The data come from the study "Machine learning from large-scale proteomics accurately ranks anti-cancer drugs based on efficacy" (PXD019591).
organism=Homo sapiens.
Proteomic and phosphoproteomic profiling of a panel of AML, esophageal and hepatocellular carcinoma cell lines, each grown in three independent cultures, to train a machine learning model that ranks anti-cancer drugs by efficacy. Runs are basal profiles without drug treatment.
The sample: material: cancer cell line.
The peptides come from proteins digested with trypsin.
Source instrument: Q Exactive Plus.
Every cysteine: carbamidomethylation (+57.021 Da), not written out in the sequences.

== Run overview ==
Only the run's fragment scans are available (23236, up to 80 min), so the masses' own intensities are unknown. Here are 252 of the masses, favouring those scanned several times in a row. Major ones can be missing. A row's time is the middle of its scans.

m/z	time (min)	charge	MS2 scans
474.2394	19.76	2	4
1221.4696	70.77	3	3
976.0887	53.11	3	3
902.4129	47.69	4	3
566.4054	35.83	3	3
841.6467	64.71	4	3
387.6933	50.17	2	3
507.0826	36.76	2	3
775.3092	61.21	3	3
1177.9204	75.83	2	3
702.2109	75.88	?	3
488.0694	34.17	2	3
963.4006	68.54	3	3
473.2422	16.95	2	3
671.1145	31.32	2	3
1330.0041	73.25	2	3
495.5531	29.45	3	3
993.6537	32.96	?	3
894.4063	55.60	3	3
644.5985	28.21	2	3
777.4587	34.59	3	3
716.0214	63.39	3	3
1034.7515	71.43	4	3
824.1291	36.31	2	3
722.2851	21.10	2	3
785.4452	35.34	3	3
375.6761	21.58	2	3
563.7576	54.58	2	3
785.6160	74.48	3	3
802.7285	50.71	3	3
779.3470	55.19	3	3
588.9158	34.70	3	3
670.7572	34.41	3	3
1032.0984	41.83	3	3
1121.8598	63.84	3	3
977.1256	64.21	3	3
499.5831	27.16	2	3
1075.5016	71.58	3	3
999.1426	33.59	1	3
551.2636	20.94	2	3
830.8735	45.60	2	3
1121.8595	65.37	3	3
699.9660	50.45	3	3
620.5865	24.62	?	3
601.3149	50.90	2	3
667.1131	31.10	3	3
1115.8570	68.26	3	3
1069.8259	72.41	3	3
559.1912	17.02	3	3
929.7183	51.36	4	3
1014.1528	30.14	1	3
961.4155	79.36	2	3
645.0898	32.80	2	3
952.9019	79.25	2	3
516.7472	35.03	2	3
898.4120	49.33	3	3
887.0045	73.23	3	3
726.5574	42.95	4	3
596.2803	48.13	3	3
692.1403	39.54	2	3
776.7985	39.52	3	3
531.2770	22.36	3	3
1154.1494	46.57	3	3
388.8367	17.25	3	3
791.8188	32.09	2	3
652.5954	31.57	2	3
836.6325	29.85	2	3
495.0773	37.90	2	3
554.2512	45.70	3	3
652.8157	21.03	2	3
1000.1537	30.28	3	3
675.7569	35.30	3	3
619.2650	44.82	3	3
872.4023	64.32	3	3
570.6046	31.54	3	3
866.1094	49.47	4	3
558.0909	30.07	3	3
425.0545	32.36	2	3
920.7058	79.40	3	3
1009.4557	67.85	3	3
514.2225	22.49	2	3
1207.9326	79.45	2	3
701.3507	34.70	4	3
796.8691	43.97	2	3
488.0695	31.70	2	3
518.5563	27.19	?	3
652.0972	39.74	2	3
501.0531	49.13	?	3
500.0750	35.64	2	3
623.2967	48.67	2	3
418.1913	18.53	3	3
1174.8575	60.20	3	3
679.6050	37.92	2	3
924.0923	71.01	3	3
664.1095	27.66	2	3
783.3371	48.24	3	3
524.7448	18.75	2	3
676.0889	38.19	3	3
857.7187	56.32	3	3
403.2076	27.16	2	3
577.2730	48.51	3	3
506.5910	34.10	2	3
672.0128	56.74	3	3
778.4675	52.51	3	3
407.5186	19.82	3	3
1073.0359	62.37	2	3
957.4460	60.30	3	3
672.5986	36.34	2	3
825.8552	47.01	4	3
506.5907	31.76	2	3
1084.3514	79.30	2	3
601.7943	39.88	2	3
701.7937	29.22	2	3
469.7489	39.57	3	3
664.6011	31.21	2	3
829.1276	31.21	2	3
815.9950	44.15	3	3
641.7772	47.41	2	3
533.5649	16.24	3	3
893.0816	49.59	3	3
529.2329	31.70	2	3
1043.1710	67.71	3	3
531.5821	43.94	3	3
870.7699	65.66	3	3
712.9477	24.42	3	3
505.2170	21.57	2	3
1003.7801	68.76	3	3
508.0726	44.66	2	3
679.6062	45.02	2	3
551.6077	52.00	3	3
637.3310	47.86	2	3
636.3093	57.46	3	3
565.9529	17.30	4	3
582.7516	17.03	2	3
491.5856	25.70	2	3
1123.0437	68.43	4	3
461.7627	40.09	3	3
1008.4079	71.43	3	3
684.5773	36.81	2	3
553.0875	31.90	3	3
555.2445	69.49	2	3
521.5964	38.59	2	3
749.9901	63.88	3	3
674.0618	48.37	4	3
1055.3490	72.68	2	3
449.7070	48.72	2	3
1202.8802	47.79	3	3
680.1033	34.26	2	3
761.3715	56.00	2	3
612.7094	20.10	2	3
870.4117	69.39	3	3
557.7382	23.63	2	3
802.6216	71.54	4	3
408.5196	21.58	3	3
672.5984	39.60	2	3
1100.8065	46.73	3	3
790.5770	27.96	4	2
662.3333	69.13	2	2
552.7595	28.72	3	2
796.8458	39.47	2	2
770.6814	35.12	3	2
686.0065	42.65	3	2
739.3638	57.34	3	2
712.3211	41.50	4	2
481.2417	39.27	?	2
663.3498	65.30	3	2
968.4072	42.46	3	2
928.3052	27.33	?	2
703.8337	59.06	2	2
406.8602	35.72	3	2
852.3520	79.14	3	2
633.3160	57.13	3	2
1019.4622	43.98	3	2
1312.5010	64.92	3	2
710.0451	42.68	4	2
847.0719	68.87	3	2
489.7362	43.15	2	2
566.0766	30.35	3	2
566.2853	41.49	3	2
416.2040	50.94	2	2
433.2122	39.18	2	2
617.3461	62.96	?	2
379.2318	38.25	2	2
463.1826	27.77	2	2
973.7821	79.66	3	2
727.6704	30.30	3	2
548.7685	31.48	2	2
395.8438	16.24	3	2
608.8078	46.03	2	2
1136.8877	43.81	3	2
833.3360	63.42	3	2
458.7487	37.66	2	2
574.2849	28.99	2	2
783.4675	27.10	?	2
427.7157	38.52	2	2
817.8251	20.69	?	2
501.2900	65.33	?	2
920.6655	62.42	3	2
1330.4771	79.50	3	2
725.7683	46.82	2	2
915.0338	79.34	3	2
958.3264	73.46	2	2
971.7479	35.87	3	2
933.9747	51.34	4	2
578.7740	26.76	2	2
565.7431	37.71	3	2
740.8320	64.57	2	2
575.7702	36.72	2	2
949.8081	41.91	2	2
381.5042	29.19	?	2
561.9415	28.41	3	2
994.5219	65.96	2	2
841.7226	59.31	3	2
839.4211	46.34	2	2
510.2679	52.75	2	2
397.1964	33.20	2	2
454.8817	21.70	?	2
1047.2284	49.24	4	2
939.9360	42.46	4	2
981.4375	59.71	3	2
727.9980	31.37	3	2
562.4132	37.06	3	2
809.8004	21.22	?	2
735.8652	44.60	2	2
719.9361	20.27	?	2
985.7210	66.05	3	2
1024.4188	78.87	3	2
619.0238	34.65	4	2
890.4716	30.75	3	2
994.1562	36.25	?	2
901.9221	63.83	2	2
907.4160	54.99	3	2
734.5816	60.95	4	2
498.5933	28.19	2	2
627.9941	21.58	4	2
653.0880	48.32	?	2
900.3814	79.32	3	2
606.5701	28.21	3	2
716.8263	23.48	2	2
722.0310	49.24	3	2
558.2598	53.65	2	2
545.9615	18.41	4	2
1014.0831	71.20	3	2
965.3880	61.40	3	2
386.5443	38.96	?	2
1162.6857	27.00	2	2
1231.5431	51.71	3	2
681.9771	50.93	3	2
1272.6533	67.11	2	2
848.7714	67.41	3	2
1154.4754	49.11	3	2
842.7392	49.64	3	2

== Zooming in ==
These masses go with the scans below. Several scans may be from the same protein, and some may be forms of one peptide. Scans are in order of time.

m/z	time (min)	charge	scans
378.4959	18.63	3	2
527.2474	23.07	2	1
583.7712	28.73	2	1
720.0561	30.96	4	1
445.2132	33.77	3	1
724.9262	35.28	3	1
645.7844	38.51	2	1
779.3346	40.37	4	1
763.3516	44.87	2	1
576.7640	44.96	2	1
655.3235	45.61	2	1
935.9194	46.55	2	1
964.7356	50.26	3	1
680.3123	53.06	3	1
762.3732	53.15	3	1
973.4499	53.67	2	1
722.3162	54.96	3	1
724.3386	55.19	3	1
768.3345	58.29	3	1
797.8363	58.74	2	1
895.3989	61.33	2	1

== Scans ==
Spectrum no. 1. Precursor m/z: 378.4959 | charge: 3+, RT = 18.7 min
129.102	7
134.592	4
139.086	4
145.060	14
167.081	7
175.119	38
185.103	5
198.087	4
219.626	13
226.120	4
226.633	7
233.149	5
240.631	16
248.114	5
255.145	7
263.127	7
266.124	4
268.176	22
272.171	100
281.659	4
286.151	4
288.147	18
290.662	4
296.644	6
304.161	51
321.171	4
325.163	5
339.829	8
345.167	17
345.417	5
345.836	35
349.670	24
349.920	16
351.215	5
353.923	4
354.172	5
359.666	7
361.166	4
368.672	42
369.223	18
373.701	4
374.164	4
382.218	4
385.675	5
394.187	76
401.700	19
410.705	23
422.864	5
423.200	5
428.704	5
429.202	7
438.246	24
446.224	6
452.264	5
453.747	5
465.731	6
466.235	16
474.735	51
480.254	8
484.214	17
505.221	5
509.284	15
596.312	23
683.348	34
Peptide: SGAHSSAS[+79.9663]PPR 98%
Explained peaks:
129.102	7	none
134.592	4	none
139.086	4	none
145.060	14	b2
167.081	7	none
175.119	38	y1
185.103	5	none
198.087	4	b3-H2O
219.626	13	y4-H3PO4++
226.120	4	none
226.633	7	none
233.149	5	none
240.631	16	none
248.114	5	none
255.145	7	y2-NH3
263.127	7	none
266.124	4	int GAH
268.176	22	none
272.171	100	y2
281.659	4	none
286.151	4	none
288.147	18	none
290.662	4	none
296.644	6	none
304.161	51	none
321.171	4	none
325.163	5	none
339.829	8	none
345.167	17	none
345.417	5	none
345.836	35	parent-H3PO4+++
349.670	24	none
349.920	16	none
351.215	5	y3-H2O
353.923	4	none
354.172	5	none
359.666	7	none
361.166	4	none
368.672	42	none
369.223	18	y3
373.701	4	none
374.164	4	none
382.218	4	none
385.675	5	none
394.187	76	none
401.700	19	none
410.705	23	y8-H3PO4++
422.864	5	none
423.200	5	none
428.704	5	none
429.202	7	none
438.246	24	y4-H3PO4
446.224	6	y9-H3PO4++
452.264	5	none
453.747	5	none
465.731	6	none
466.235	16	none
474.735	51	y10-H3PO4++
480.254	8	none
484.214	17	none
505.221	5	none
509.284	15	y5-H3PO4
596.312	23	y6-H3PO4
683.348	34	y7-H3PO4

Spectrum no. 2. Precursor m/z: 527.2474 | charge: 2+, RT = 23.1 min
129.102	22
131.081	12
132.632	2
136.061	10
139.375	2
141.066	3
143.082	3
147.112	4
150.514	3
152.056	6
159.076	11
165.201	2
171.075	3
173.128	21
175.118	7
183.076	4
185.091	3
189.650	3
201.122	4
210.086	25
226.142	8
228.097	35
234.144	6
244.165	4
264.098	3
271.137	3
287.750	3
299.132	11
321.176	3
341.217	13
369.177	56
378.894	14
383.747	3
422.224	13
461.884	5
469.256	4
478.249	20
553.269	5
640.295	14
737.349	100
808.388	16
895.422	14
Peptide: ASSAPSMTSSK 99%
Explained peaks:
129.102	22	y1-H2O
131.081	12	a2
132.632	2	none
136.061	10	none
139.375	2	none
141.066	3	b2-H2O
143.082	3	none
147.112	4	y1
150.514	3	none
152.056	6	none
159.076	11	b2
165.201	2	none
171.075	3	none
173.128	21	none
175.118	7	none
183.076	4	none
185.091	3	int PS
189.650	3	none
201.122	4	none
210.086	25	none
226.142	8	none
228.097	35	b3-H2O
234.144	6	y2
244.165	4	none
264.098	3	none
271.137	3	none
287.750	3	none
299.132	11	b4-H2O
321.176	3	y3
341.217	13	none
369.177	56	y7++
378.894	14	none
383.747	3	none
422.224	13	y4
461.884	5	none
469.256	4	none
478.249	20	none
553.269	5	y5
640.295	14	y6
737.349	100	y7
808.388	16	y8
895.422	14	y9

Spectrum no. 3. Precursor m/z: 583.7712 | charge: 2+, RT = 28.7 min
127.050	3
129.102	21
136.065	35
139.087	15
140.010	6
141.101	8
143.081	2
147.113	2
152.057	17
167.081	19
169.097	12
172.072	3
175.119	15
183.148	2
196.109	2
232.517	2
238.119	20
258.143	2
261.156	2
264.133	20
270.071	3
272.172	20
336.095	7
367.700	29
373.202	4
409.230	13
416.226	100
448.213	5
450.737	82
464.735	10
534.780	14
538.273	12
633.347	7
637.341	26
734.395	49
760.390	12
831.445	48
Peptide: APS[+79.9663]PPVEHPR 99%
Explained peaks:
127.050	3	none
129.102	21	none
136.065	35	none
139.087	15	none
140.010	6	none
141.101	8	a2
143.081	2	none
147.113	2	none
152.057	17	none
167.081	19	none
169.097	12	b2
172.072	3	none
175.119	15	y1
183.148	2	none
196.109	2	none
232.517	2	none
238.119	20	b3-H3PO4
258.143	2	none
261.156	2	none
264.133	20	none
270.071	3	none
272.172	20	y2
336.095	7	b3
367.700	29	y6++
373.202	4	none
409.230	13	y3
416.226	100	y7++
448.213	5	none
450.737	82	y8-H3PO4++
464.735	10	none
534.780	14	parent-H3PO4++
538.273	12	y4
633.347	7	none
637.341	26	y5
734.395	49	y6
760.390	12	none
831.445	48	y7

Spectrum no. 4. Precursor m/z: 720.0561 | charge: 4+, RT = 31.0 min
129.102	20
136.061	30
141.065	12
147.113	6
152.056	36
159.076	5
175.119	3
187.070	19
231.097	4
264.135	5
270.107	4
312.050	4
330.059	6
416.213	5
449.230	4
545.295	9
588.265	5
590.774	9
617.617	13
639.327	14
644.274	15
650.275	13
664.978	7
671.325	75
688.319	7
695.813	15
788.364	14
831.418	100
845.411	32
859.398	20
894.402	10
Peptide: ADTEGKS[+79.9663]PSHSSSNRPFT[+79.9663]PPTSTGGSK 15%; else ADTEGKS[+79.9663]PSHSSS[+79.9663]NRPFTPPTSTGGSK 10%; else ADTEGKS[+79.9663]PSHSS[+79.9663]SNRPFTPPTSTGGSK 10%; else ADTEGKS[+79.9663]PSHS[+79.9663]SSNRPFTPPTSTGGSK 5%; else none of these 60%
The doubt is over which residue is modified.
Explained peaks, taking the likeliest candidate:
129.102	20	y1-H2O
136.061	30	none
141.065	12	none
147.113	6	y1
152.056	36	none
159.076	5	a2
175.119	3	none
187.070	19	b2
231.097	4	none
264.135	5	none
270.107	4	b3-H2O
312.050	4	none
330.059	6	none
416.213	5	y9++
449.230	4	y5
545.295	9	none
588.265	5	none
590.774	9	none
617.617	13	none
639.327	14	none
644.274	15	none
650.275	13	none
664.978	7	none
671.325	75	none
688.319	7	none
695.813	15	none
788.364	14	none
831.418	100	y9
845.411	32	y17-H3PO4++
859.398	20	none
894.402	10	y17++

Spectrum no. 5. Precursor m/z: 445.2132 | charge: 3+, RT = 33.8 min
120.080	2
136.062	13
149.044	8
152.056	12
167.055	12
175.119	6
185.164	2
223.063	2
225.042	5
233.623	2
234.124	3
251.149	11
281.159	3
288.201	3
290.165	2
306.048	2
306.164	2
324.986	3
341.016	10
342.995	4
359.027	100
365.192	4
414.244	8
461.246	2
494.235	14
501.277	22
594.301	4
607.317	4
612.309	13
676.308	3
Peptide: LHNELQSGS[+79.9663]LR 75%; else LHNELQS[+79.9663]GSLR 20%
The doubt is over which residue is modified.
Explained peaks, taking the likeliest candidate:
120.080	2	none
136.062	13	none
149.044	8	none
152.056	12	none
167.055	12	none
175.119	6	y1
185.164	2	none
223.063	2	none
225.042	5	none
233.623	2	none
234.124	3	none
251.149	11	b2
281.159	3	none
288.201	3	y2
290.165	2	none
306.048	2	none
306.164	2	none
324.986	3	none
341.016	10	none
342.995	4	none
359.027	100	none
365.192	4	b3
414.244	8	y4-H3PO4
461.246	2	none
494.235	14	b4
501.277	22	y5-H3PO4
594.301	4	none
607.317	4	b5
612.309	13	none
676.308	3	none

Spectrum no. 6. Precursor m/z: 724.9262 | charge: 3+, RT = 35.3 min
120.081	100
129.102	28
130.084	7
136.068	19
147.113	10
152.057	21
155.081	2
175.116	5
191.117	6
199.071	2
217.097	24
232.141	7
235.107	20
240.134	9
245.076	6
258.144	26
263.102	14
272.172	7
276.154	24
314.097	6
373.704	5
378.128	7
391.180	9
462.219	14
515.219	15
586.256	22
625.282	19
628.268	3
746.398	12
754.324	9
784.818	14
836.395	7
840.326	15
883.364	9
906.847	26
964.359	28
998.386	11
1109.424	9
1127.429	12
Peptide: FDDES[+79.9663]DEKEDEEYADEK 99%
Explained peaks:
120.081	100	Imm-F
129.102	28	y1-H2O
130.084	7	y1-NH3
136.068	19	none
147.113	10	y1
152.057	21	none
155.081	2	none
175.116	5	none
191.117	6	none
199.071	2	none
217.097	24	none
232.141	7	none
235.107	20	a2
240.134	9	none
245.076	6	int DE
258.144	26	y2-H2O
263.102	14	b2
272.172	7	none
276.154	24	y2
314.097	6	none
373.704	5	none
378.128	7	b3
391.180	9	y3
462.219	14	y4
515.219	15	none
586.256	22	none
625.282	19	y5
628.268	3	y10++
746.398	12	none
754.324	9	y6
784.818	14	y13-H3PO4++
836.395	7	none
840.326	15	none
883.364	9	y7
906.847	26	y15-H3PO4++
964.359	28	y16-H3PO4++
998.386	11	y8
1109.424	9	y9-H2O
1127.429	12	y9

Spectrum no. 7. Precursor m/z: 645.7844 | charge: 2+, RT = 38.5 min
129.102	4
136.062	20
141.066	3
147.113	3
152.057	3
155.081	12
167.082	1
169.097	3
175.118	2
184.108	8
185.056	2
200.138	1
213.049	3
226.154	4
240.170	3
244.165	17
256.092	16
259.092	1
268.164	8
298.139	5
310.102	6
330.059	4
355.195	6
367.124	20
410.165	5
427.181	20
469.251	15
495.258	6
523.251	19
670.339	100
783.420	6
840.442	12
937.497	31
Peptide: AS[+79.9663]DPGLPAEEPK 99%
Explained peaks:
129.102	4	y1-H2O
136.062	20	none
141.066	3	b2-H3PO4
147.113	3	y1
152.057	3	none
155.081	12	int PG
167.082	1	none
169.097	3	int PA
175.118	2	none
184.108	8	none
185.056	2	none
200.138	1	none
213.049	3	none
226.154	4	y2-H2O
240.170	3	none
244.165	17	y2
256.092	16	b3-H3PO4
259.092	1	int EE
268.164	8	int PGL
298.139	5	int PAE
310.102	6	none
330.059	4	none
355.195	6	y3-H2O
367.124	20	none
410.165	5	b5-H3PO4
427.181	20	int PAEE
469.251	15	y9++
495.258	6	none
523.251	19	b6-H3PO4
670.339	100	y6
783.420	6	y7
840.442	12	y8
937.497	31	y9

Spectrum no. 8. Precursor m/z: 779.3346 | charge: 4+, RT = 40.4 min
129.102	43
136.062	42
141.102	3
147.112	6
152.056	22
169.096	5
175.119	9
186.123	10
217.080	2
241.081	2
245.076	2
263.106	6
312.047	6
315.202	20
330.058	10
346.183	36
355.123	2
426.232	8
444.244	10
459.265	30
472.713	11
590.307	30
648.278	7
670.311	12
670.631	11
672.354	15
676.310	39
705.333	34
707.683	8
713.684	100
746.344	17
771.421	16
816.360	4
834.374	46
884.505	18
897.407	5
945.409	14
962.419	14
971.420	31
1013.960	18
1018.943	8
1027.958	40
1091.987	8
Peptide: KLTDTSKDEENHEES[+79.9663]ESLQEDMLGNR 35%; else KLTDTS[+79.9663]KDEENHEESESLQEDMLGNR 15%; else KLTDTSKDEENHEESES[+79.9663]LQEDMLGNR 15%; else KLT[+79.9663]DTSKDEENHEESESLQEDMLGNR 10%; else none of these 25%
The doubt is over which residue is modified.
Explained peaks, taking the likeliest candidate:
129.102	43	none
136.062	42	none
141.102	3	none
147.112	6	none
152.056	22	none
169.096	5	none
175.119	9	y1
186.123	10	none
217.080	2	none
241.081	2	none
245.076	2	none
263.106	6	none
312.047	6	none
315.202	20	none
330.058	10	none
346.183	36	y3
355.123	2	none
426.232	8	none
444.244	10	none
459.265	30	y4
472.713	11	y8-H2O++
590.307	30	y5
648.278	7	none
670.311	12	none
670.631	11	none
672.354	15	none
676.310	39	none
705.333	34	y6
707.683	8	none
713.684	100	none
746.344	17	none
771.421	16	none
816.360	4	y7-H2O
834.374	46	y7
884.505	18	none
897.407	5	none
945.409	14	y8-NH3
962.419	14	none
971.420	31	b17-H3PO4++
1013.960	18	none
1018.943	8	none
1027.958	40	b18-H3PO4++
1091.987	8	b19-H3PO4++

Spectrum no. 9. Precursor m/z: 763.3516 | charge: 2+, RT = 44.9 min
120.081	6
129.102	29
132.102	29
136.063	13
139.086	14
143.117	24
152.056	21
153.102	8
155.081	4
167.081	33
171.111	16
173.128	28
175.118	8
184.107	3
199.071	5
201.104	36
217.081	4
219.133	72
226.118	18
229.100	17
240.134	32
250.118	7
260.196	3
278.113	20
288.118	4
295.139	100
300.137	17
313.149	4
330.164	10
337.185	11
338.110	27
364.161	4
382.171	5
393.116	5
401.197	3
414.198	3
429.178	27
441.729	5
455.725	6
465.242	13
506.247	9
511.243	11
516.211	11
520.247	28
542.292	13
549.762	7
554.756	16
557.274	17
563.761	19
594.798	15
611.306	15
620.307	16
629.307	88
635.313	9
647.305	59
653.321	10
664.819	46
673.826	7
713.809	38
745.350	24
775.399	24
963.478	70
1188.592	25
Peptide: AVS[+79.9663]PQSTKPMAESI 99%
Explained peaks:
120.081	6	none
129.102	29	none
132.102	29	y1
136.063	13	none
139.086	14	none
143.117	24	a2
152.056	21	none
153.102	8	b2-H2O
155.081	4	none
167.081	33	none
171.111	16	b2
173.128	28	none
175.118	8	none
184.107	3	none
199.071	5	int ES-H2O
201.104	36	int PM-CO
217.081	4	int ES
219.133	72	y2
226.118	18	int PQ
229.100	17	int PM
240.134	32	b3-H3PO4
250.118	7	none
260.196	3	none
278.113	20	none
288.118	4	int AES
295.139	100	int PQS-H2O
300.137	17	int PMA
313.149	4	int PQS
330.164	10	y3-H2O
337.185	11	b4-H3PO4
338.110	27	b3
364.161	4	none
382.171	5	none
393.116	5	int S[+79.9663]PQ
401.197	3	none
414.198	3	int PQST
429.178	27	int PMAE
441.729	5	none
455.725	6	none
465.242	13	b5-H3PO4
506.247	9	none
511.243	11	none
516.211	11	int PMAES
520.247	28	none
542.292	13	int PQSTK
549.762	7	none
554.756	16	none
557.274	17	none
563.761	19	none
594.798	15	y11++
611.306	15	none
620.307	16	none
629.307	88	none
635.313	9	none
647.305	59	y6
653.321	10	b7-H3PO4
664.819	46	none
673.826	7	none
713.809	38	none
745.350	24	none
775.399	24	y7
963.478	70	y9
1188.592	25	y11

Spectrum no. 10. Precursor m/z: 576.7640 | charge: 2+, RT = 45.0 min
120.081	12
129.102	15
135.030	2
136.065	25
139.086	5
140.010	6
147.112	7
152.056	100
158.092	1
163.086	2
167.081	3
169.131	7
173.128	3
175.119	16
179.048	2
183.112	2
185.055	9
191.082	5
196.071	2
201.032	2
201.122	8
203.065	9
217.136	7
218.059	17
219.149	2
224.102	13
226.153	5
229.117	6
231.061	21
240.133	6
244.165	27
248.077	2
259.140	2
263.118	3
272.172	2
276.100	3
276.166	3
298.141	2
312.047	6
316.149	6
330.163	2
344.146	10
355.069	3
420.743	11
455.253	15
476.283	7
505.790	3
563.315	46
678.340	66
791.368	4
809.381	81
Peptide: DDIMDSSLTR 99%
Explained peaks:
120.081	12	none
129.102	15	none
135.030	2	none
136.065	25	none
139.086	5	none
140.010	6	none
147.112	7	none
152.056	100	none
158.092	1	y1-NH3
163.086	2	none
167.081	3	none
169.131	7	none
173.128	3	int SL-CO
175.119	16	y1
179.048	2	none
183.112	2	int SL-H2O
185.055	9	none
191.082	5	none
196.071	2	none
201.032	2	none
201.122	8	int SL
203.065	9	a2
217.136	7	none
218.059	17	none
219.149	2	none
224.102	13	none
226.153	5	none
229.117	6	int DI
231.061	21	b2
240.133	6	none
244.165	27	none
248.077	2	none
259.140	2	y2-NH3
263.118	3	none
272.172	2	none
276.100	3	none
276.166	3	y2
298.141	2	none
312.047	6	none
316.149	6	a3
330.163	2	none
344.146	10	b3
355.069	3	none
420.743	11	none
455.253	15	none
476.283	7	y4
505.790	3	none
563.315	46	y5
678.340	66	y6
791.368	4	y7-H2O
809.381	81	y7

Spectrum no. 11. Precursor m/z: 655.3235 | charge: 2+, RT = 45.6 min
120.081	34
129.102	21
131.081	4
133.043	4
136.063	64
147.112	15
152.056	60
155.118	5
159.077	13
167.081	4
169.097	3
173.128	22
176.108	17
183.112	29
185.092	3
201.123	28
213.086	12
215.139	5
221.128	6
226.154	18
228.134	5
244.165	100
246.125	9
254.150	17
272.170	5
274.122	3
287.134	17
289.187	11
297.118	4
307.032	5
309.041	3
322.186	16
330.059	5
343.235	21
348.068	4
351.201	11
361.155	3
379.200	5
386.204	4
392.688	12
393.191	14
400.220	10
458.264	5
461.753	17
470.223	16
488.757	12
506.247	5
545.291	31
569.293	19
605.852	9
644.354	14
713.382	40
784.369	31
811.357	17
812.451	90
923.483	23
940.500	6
Peptide: LSAQVS[+79.9663]VSDVPK 99%
Explained peaks:
120.081	34	none
129.102	21	y1-H2O
131.081	4	int SA-CO
133.043	4	none
136.063	64	none
147.112	15	y1
152.056	60	none
155.118	5	none
159.077	13	int SA
167.081	4	none
169.097	3	none
173.128	22	a2
176.108	17	none
183.112	29	b2-H2O
185.092	3	none
201.123	28	b2
213.086	12	none
215.139	5	none
221.128	6	none
226.154	18	y2-H2O
228.134	5	int QV
244.165	100	y2
246.125	9	none
254.150	17	b3-H2O
272.170	5	none
274.122	3	none
287.134	17	int SAQ
289.187	11	none
297.118	4	none
307.032	5	none
309.041	3	none
322.186	16	none
330.059	5	none
343.235	21	y3
348.068	4	none
351.201	11	none
361.155	3	none
379.200	5	none
386.204	4	int SAQV
392.688	12	none
393.191	14	none
400.220	10	b4
458.264	5	y4
461.753	17	none
470.223	16	none
488.757	12	none
506.247	5	none
545.291	31	y5
569.293	19	none
605.852	9	none
644.354	14	y6
713.382	40	y7-H3PO4
784.369	31	none
811.357	17	y7
812.451	90	y8-H3PO4
923.483	23	none
940.500	6	y9-H3PO4

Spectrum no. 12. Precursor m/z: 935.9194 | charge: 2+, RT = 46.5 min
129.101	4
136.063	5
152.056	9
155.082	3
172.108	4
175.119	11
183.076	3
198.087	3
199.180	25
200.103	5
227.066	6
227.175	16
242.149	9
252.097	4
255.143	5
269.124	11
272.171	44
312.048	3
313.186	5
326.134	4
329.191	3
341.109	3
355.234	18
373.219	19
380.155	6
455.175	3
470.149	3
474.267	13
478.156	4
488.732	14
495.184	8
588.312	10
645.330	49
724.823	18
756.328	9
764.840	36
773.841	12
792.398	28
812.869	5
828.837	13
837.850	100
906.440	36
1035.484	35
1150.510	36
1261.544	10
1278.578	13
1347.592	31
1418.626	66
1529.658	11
Peptide: LLQAS[+79.9663]QDENFGNTTPR 99%
Explained peaks:
129.101	4	none
136.063	5	none
152.056	9	none
155.082	3	none
172.108	4	int QA-CO
175.119	11	y1
183.076	3	none
198.087	3	none
199.180	25	a2
200.103	5	int QA
227.066	6	none
227.175	16	b2
242.149	9	int LQ
252.097	4	none
255.143	5	y2-NH3
269.124	11	none
272.171	44	y2
312.048	3	none
313.186	5	int LQA
326.134	4	none
329.191	3	none
341.109	3	none
355.234	18	b3
373.219	19	y3
380.155	6	none
455.175	3	none
470.149	3	none
474.267	13	y4
478.156	4	none
488.732	14	none
495.184	8	none
588.312	10	y5
645.330	49	y6
724.823	18	none
756.328	9	none
764.840	36	none
773.841	12	y14-H3PO4++
792.398	28	y7
812.869	5	none
828.837	13	none
837.850	100	none
906.440	36	y8
1035.484	35	y9
1150.510	36	y10
1261.544	10	y11-NH3
1278.578	13	y11
1347.592	31	y12-H3PO4
1418.626	66	y13-H3PO4
1529.658	11	none

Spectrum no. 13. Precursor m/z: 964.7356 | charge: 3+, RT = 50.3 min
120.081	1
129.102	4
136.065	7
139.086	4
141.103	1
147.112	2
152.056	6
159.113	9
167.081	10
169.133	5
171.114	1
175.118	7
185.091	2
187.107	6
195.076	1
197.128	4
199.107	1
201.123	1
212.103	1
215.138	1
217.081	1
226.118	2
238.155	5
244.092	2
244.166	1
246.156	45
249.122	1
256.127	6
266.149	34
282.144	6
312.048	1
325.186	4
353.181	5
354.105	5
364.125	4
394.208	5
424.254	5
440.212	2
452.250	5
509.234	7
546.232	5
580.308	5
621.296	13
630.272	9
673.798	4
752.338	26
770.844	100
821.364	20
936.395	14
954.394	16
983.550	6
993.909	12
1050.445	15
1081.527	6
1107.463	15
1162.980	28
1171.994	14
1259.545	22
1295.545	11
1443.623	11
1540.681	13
Peptide: SVS[+79.9663]PVQDLDDDTPPSPAHSDMPYDAR 98%
Explained peaks:
120.081	1	none
129.102	4	none
136.065	7	none
139.086	4	none
141.103	1	none
147.112	2	none
152.056	6	none
159.113	9	a2
167.081	10	int PS-H2O
169.133	5	int PV-CO
171.114	1	int TP-CO
175.118	7	y1
185.091	2	int PS
187.107	6	b2
195.076	1	none
197.128	4	int PV
199.107	1	int TP
201.123	1	none
212.103	1	none
215.138	1	none
217.081	1	int DT
226.118	2	none
238.155	5	none
244.092	2	int QD
244.166	1	none
246.156	45	y2
249.122	1	none
256.127	6	b3-H3PO4
266.149	34	none
282.144	6	int PPS
312.048	1	none
325.186	4	int PVQ
353.181	5	b4-H3PO4
354.105	5	b3
364.125	4	int VS[+79.9663]P
394.208	5	none
424.254	5	none
440.212	2	int PVQD
452.250	5	b5-H3PO4
509.234	7	none
546.232	5	y9++
580.308	5	b6-H3PO4
621.296	13	y5
630.272	9	y11++
673.798	4	y12++
752.338	26	y6
770.844	100	y14++
821.364	20	y15++
936.395	14	y17++
954.394	16	y8
983.550	6	none
993.909	12	y18++
1050.445	15	y19++
1081.527	6	none
1107.463	15	none
1162.980	28	y21-H2O++
1171.994	14	y21++
1259.545	22	y11
1295.545	11	none
1443.623	11	y13
1540.681	13	y14

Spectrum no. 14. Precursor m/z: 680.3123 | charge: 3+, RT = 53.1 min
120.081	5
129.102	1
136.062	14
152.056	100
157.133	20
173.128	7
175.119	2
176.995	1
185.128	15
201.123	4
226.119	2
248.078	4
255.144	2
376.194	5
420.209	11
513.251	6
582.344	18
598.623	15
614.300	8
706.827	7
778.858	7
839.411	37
Peptide: ALLSSGFS[+79.9663]LEDPQTHSNR 70%; else ALLSS[+79.9663]GFSLEDPQTHSNR 15%; else none of these 15%
The doubt is over which residue is modified.
Explained peaks, taking the likeliest candidate:
120.081	5	Imm-F
129.102	1	none
136.062	14	none
152.056	100	none
157.133	20	a2
173.128	7	int LS-CO
175.119	2	y1
176.995	1	none
185.128	15	b2
201.123	4	int LS
226.119	2	int PQ
248.078	4	none
255.144	2	none
376.194	5	y3
420.209	11	y7++
513.251	6	y4
582.344	18	none
598.623	15	none
614.300	8	y5
706.827	7	y12-H3PO4++
778.858	7	y14-H3PO4++
839.411	37	y7

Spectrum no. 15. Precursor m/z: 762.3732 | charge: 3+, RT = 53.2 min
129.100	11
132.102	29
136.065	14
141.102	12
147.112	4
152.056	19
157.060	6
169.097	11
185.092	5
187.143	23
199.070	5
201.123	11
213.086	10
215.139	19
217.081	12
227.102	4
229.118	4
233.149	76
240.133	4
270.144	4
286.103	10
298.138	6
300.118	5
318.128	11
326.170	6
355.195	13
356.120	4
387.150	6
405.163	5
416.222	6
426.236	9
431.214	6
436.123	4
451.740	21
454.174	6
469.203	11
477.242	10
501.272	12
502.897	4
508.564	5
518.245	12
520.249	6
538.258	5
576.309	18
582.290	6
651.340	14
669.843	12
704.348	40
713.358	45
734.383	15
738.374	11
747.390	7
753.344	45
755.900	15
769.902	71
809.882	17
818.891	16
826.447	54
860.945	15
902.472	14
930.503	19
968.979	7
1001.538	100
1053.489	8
Peptide: APEKPLHEVPS[+79.9663]GNSLLSSETI 85%; else APEKPLHEVPSGNS[+79.9663]LLSSETI 15%
The doubt is over which residue is modified.
Explained peaks, taking the likeliest candidate:
129.100	11	none
132.102	29	y1
136.065	14	none
141.102	12	a2
147.112	4	none
152.056	19	none
157.060	6	none
169.097	11	b2
185.092	5	none
187.143	23	none
199.070	5	int SE-H2O
201.123	11	int SL
213.086	10	none
215.139	19	y2-H2O
217.081	12	int SE
227.102	4	int PE
229.118	4	int EV
233.149	76	y2
240.133	4	none
270.144	4	a3
286.103	10	none
298.138	6	b3
300.118	5	int SET-H2O
318.128	11	int SET
326.170	6	int EVP
355.195	13	int PEK
356.120	4	none
387.150	6	none
405.163	5	int SSET
416.222	6	none
426.236	9	b4
431.214	6	y4-H2O
436.123	4	int PS[+79.9663]GN
451.740	21	b8++
454.174	6	none
469.203	11	none
477.242	10	int PLHE
501.272	12	b9++
502.897	4	none
508.564	5	none
518.245	12	y5-H2O
520.249	6	none
538.258	5	none
576.309	18	int PLHEV
582.290	6	none
651.340	14	none
669.843	12	b13-H3PO4++
704.348	40	none
713.358	45	b14-H3PO4++
734.383	15	none
738.374	11	none
747.390	7	none
753.344	45	b14-H2O++
755.900	15	none
769.902	71	b15-H3PO4++
809.882	17	b15-H2O++
818.891	16	b15++
826.447	54	b16-H3PO4++
860.945	15	none
902.472	14	b8
930.503	19	none
968.979	7	none
1001.538	100	b9
1053.489	8	none

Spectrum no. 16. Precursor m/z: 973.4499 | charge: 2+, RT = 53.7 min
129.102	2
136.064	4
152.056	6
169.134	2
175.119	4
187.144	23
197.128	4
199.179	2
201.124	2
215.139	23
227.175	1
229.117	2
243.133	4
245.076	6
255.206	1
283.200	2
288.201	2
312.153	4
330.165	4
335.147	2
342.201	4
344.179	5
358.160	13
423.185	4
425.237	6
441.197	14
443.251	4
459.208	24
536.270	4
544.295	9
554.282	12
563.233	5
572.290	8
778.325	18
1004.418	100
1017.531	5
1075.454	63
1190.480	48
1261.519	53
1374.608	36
Peptide: TLEDILADAPESQNNCR 99%
Explained peaks:
129.102	2	none
136.064	4	none
152.056	6	none
169.134	2	none
175.119	4	y1
187.144	23	a2
197.128	4	b2-H2O
199.179	2	int IL-CO
201.124	2	int DI-CO
215.139	23	b2
227.175	1	int IL
229.117	2	int DI
243.133	4	int LE
245.076	6	int ED
255.206	1	none
283.200	2	none
288.201	2	none
312.153	4	none
330.165	4	none
335.147	2	y2
342.201	4	int DIL
344.179	5	b3
358.160	13	int LED
423.185	4	none
425.237	6	none
441.197	14	b4-H2O
443.251	4	none
459.208	24	b4
536.270	4	none
544.295	9	a5
554.282	12	b5-H2O
563.233	5	y4
572.290	8	b5
778.325	18	y6
1004.418	100	y8
1017.531	5	none
1075.454	63	y9
1190.480	48	y10
1261.519	53	y11
1374.608	36	y12

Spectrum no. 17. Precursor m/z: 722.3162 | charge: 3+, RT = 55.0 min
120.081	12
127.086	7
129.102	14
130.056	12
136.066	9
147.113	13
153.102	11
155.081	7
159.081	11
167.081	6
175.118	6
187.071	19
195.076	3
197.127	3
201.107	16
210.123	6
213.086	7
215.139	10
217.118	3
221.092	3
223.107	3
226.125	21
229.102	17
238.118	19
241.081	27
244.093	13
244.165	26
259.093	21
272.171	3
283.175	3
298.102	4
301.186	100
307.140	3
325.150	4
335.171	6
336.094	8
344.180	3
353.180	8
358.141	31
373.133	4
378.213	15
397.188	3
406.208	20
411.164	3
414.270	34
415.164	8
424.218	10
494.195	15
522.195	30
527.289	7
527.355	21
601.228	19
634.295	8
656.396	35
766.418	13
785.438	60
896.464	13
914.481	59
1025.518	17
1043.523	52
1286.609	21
Peptide: VSS[+79.9663]PAPMEGGEEEEELLGPK 85%; else VS[+79.9663]SPAPMEGGEEEEELLGPK 15%
The doubt is over which residue is modified.
Explained peaks, taking the likeliest candidate:
120.081	12	none
127.086	7	int GP-CO
129.102	14	y1-H2O
130.056	12	none
136.066	9	none
147.113	13	y1
153.102	11	none
155.081	7	int GP
159.081	11	none
167.081	6	none
175.118	6	none
187.071	19	int EG
195.076	3	none
197.127	3	none
201.107	16	int PM-CO
210.123	6	none
213.086	7	none
215.139	10	none
217.118	3	none
221.092	3	none
223.107	3	none
226.125	21	none
229.102	17	int PM
238.118	19	none
241.081	27	int EE-H2O
244.093	13	int EGG
244.165	26	y2
259.093	21	int EE
272.171	3	none
283.175	3	y3-H2O
298.102	4	none
301.186	100	y3
307.140	3	none
325.150	4	none
335.171	6	none
336.094	8	b3-H2O
344.180	3	none
353.180	8	b4-H3PO4
358.141	31	int PME
373.133	4	int EGGE
378.213	15	none
397.188	3	int PAPM
406.208	20	none
411.164	3	none
414.270	34	y4
415.164	8	int PMEG
424.218	10	b5-H3PO4
494.195	15	none
522.195	30	b5
527.289	7	none
527.355	21	y5
601.228	19	int PMEGGE
634.295	8	none
656.396	35	y6
766.418	13	none
785.438	60	y7
896.464	13	y8-H2O
914.481	59	y8
1025.518	17	y9-H2O
1043.523	52	y9
1286.609	21	y12

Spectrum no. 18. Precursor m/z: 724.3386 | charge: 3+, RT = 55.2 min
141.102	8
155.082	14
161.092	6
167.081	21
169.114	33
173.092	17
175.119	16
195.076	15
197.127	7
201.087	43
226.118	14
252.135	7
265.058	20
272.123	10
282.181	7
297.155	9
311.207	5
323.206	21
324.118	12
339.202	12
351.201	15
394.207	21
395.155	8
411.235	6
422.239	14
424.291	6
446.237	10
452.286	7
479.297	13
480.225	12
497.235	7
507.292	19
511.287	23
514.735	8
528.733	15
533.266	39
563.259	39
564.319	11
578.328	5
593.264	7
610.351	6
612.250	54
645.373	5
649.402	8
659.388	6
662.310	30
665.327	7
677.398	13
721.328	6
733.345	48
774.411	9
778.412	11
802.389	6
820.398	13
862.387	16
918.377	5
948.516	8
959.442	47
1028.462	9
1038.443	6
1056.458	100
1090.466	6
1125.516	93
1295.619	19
Peptide: AEAPAGPALGLPS[+79.9663]PEAESGVDR 99%
Explained peaks:
141.102	8	none
155.082	14	int GP
161.092	6	none
167.081	21	none
169.114	33	none
173.092	17	a2
175.119	16	y1
195.076	15	none
197.127	7	none
201.087	43	b2
226.118	14	int PAG
252.135	7	none
265.058	20	int PS[+79.9663]
272.123	10	b3
282.181	7	int PAL
297.155	9	int APAG
311.207	5	none
323.206	21	none
324.118	12	none
339.202	12	int GPAL
351.201	15	none
394.207	21	int PAGPA
395.155	8	none
411.235	6	none
422.239	14	none
424.291	6	none
446.237	10	y4
452.286	7	int PALGL
479.297	13	none
480.225	12	y9++
497.235	7	b6
507.292	19	int PAGPAL
511.287	23	none
514.735	8	y10-H3PO4++
528.733	15	none
533.266	39	y5
563.259	39	y11-H3PO4++
564.319	11	none
578.328	5	none
593.264	7	none
610.351	6	none
612.250	54	y11++
645.373	5	none
649.402	8	none
659.388	6	none
662.310	30	y6
665.327	7	b8
677.398	13	none
721.328	6	none
733.345	48	y7
774.411	9	none
778.412	11	b9
802.389	6	none
820.398	13	none
862.387	16	y8
918.377	5	none
948.516	8	b11
959.442	47	y9
1028.462	9	y10-H3PO4
1038.443	6	none
1056.458	100	none
1090.466	6	none
1125.516	93	y11-H3PO4
1295.619	19	y13-H3PO4

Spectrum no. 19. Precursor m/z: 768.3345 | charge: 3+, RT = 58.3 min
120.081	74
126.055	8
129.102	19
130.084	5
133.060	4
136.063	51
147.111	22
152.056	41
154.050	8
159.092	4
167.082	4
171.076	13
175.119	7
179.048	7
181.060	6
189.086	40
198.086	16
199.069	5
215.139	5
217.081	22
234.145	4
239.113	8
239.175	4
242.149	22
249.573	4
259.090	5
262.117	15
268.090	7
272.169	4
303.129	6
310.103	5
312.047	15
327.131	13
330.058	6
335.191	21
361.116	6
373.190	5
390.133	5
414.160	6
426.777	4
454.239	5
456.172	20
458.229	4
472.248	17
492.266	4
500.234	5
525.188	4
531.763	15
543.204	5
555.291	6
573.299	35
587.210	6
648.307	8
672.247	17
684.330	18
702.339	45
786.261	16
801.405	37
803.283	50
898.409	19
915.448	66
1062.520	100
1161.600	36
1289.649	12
Peptide: SES[+79.9663]QEEMLQVFNVETHTSK 90%; else S[+79.9663]ESQEEMLQVFNVETHTSK 5%
The doubt is over which residue is modified.
Explained peaks, taking the likeliest candidate:
120.081	74	Imm-F
126.055	8	none
129.102	19	y1-H2O
130.084	5	y1-NH3
133.060	4	none
136.063	51	none
147.111	22	y1
152.056	41	none
154.050	8	none
159.092	4	y3-H2O++
167.082	4	none
171.076	13	none
175.119	7	none
179.048	7	none
181.060	6	none
189.086	40	a2
198.086	16	none
199.069	5	b2-H2O
215.139	5	none
217.081	22	b2
234.145	4	y2
239.113	8	int TH
239.175	4	none
242.149	22	int LQ
249.573	4	none
259.090	5	int EE
262.117	15	int FN
268.090	7	none
272.169	4	none
303.129	6	none
310.103	5	none
312.047	15	none
327.131	13	none
330.058	6	none
335.191	21	y3
361.116	6	none
373.190	5	int MLQ
390.133	5	int EEM
414.160	6	b4-H3PO4
426.777	4	none
454.239	5	y4-H2O
456.172	20	none
458.229	4	y8++
472.248	17	y4
492.266	4	none
500.234	5	none
525.188	4	none
531.763	15	y9++
543.204	5	b5-H3PO4
555.291	6	y5-H2O
573.299	35	y5
587.210	6	none
648.307	8	none
672.247	17	b6-H3PO4
684.330	18	y6-H2O
702.339	45	y6
786.261	16	none
801.405	37	y7
803.283	50	b7-H3PO4
898.409	19	none
915.448	66	y8
1062.520	100	y9
1161.600	36	y10
1289.649	12	y11

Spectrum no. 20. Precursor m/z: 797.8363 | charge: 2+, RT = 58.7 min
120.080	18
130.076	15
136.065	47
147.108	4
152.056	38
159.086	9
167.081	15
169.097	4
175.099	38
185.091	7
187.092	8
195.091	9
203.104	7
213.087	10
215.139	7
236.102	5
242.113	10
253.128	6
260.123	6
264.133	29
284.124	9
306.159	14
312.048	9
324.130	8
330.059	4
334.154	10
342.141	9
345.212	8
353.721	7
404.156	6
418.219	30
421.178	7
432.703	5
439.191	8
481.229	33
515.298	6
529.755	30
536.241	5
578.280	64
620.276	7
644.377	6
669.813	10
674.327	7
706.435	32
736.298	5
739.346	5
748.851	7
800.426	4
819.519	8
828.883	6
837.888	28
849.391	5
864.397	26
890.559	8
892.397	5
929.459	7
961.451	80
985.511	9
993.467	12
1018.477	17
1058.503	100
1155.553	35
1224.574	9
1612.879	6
Peptide: GTNS[+79.9663]PPPPFSDWGR 90%
Explained peaks:
120.080	18	Imm-F
130.076	15	none
136.065	47	none
147.108	4	none
152.056	38	none
159.086	9	none
167.081	15	none
169.097	4	none
175.099	38	none
185.091	7	none
187.092	8	none
195.091	9	none
203.104	7	none
213.087	10	none
215.139	7	none
236.102	5	none
242.113	10	none
253.128	6	none
260.123	6	none
264.133	29	none
284.124	9	none
306.159	14	none
312.048	9	none
324.130	8	none
330.059	4	none
334.154	10	none
342.141	9	b4-H3PO4
345.212	8	none
353.721	7	none
404.156	6	none
418.219	30	y3
421.178	7	none
432.703	5	y7++
439.191	8	b5-H3PO4
481.229	33	y8++
515.298	6	none
529.755	30	y9++
536.241	5	b6-H3PO4
578.280	64	y10++
620.276	7	y5
644.377	6	none
669.813	10	y12-H3PO4++
674.327	7	none
706.435	32	none
736.298	5	none
739.346	5	none
748.851	7	parent-H3PO4++
800.426	4	none
819.519	8	none
828.883	6	none
837.888	28	none
849.391	5	none
864.397	26	y7
890.559	8	none
892.397	5	none
929.459	7	none
961.451	80	y8
985.511	9	none
993.467	12	none
1018.477	17	none
1058.503	100	y9
1155.553	35	y10
1224.574	9	y11-H3PO4
1612.879	6	none

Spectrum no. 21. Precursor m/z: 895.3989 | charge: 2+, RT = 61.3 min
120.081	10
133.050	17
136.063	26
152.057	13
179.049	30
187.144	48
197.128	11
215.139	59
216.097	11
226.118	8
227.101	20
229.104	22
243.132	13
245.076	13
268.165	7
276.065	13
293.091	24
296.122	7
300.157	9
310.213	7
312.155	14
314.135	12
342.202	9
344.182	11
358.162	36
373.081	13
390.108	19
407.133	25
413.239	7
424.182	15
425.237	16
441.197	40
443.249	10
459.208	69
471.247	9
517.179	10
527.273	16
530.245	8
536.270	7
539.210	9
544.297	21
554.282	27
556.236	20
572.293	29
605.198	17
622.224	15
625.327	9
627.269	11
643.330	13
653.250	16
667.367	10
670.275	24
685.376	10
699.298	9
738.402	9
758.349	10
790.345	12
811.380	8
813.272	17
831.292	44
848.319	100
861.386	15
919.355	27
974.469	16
Compared with scan 16, the neutral mass is about 156.10 Da lighter. The peaks in common include that scan's b2, b3, b4 and b5. Shifted by that mass: scan 16's y2 to 179.05 (y1 here), y4 to 407.13 (y3 here), y6 to 622.22 (y5 here), y8 to 848.32 (y7 here), y9 to 919.36 (y8 here).
Peptide: TLEDILADAPESQNNC 99%
Explained peaks:
120.081	10	none
133.050	17	none
136.063	26	none
152.057	13	none
179.049	30	y1
187.144	48	a2
197.128	11	b2-H2O
215.139	59	b2
216.097	11	int SQ
226.118	8	none
227.101	20	int PE
229.104	22	none
243.132	13	int LE
245.076	13	int ED
268.165	7	none
276.065	13	y2-NH3
293.091	24	y2
296.122	7	int PES-H2O
300.157	9	int LAD
310.213	7	none
312.155	14	none
314.135	12	int PES
342.202	9	int DIL
344.182	11	b3
358.162	36	int LED
373.081	13	none
390.108	19	y3-NH3
407.133	25	y3
413.239	7	int DILA
424.182	15	none
425.237	16	none
441.197	40	b4-H2O
443.249	10	none
459.208	69	b4
471.247	9	int LEDI
517.179	10	y4-H2O
527.273	16	none
530.245	8	none
536.270	7	none
539.210	9	none
544.297	21	a5
554.282	27	b5-H2O
556.236	20	int PESQN
572.293	29	b5
605.198	17	y5-NH3
622.224	15	y5
625.327	9	none
627.269	11	none
643.330	13	none
653.250	16	none
667.367	10	b6-H2O
670.275	24	int PESQNN
685.376	10	b6
699.298	9	none
738.402	9	b7-H2O
758.349	10	none
790.345	12	none
811.380	8	none
813.272	17	none
831.292	44	y7-NH3
848.319	100	y7
861.386	15	none
919.355	27	y8
974.469	16	none

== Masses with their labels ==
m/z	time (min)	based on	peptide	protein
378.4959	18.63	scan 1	SGAHSSAS[+79.9663]PPR	NELFE
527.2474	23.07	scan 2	ASSAPSMTSSK	ARID1A
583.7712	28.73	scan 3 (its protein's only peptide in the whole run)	APS[+79.9663]PPVEHPR	PROSER2 (rests on one peptide)
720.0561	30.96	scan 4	ADTEGKS[+79.9663]PSHSSSNRPFT[+79.9663]PPTSTGGSK (only a guess)	MED1, if the peptide is right
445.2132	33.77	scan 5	LHNELQSGS[+79.9663]LR (site uncertain)	RRP12
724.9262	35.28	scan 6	FDDES[+79.9663]DEKEDEEYADEK	HTATSF1
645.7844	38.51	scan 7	AS[+79.9663]DPGLPAEEPK	CAD
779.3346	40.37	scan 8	KLTDTSKDEENHEES[+79.9663]ESLQEDMLGNR (only a guess)	CCAR1, if the peptide is right
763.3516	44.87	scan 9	AVS[+79.9663]PQSTKPMAESI	LAIR1
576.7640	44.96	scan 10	DDIMDSSLTR	FDPS
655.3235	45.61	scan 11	LSAQVS[+79.9663]VSDVPK	LYST
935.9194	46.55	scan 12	LLQAS[+79.9663]QDENFGNTTPR	NUP107
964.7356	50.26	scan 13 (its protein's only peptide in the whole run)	SVS[+79.9663]PVQDLDDDTPPSPAHSDMPYDAR	FOXN3 (rests on one peptide)
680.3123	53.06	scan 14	ALLSSGFS[+79.9663]LEDPQTHSNR (site uncertain)	HSP90AB1
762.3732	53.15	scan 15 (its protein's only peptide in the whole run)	APEKPLHEVPS[+79.9663]GNSLLSSETI (site uncertain)	SH3KBP1 (rests on one peptide)
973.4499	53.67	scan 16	TLEDILADAPESQNNCR	STING1
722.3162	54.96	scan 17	VSS[+79.9663]PAPMEGGEEEEELLGPK (site uncertain)	ARID1A
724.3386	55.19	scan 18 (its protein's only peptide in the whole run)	AEAPAGPALGLPS[+79.9663]PEAESGVDR	NCBP3 (rests on one peptide)
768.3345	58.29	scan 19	SES[+79.9663]QEEMLQVFNVETHTSK (site uncertain)	HEATR1
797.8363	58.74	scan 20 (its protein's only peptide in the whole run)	GTNS[+79.9663]PPPPFSDWGR	FBXO4 (rests on one peptide)
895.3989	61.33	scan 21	TLEDILADAPESQNNC	STING1

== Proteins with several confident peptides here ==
- Scans 2 and 17: 2 peptides of AT-rich interactive domain-containing protein 1A (ARID1A, O14497). These scans cover residues 612-622 and 1753-1772 of its 2285 residues.
- Scans 16 and 21: 2 peptides of Stimulator of interferon genes protein (STING1, Q86WV6). These scans cover residues 294-310 of its 379 residues.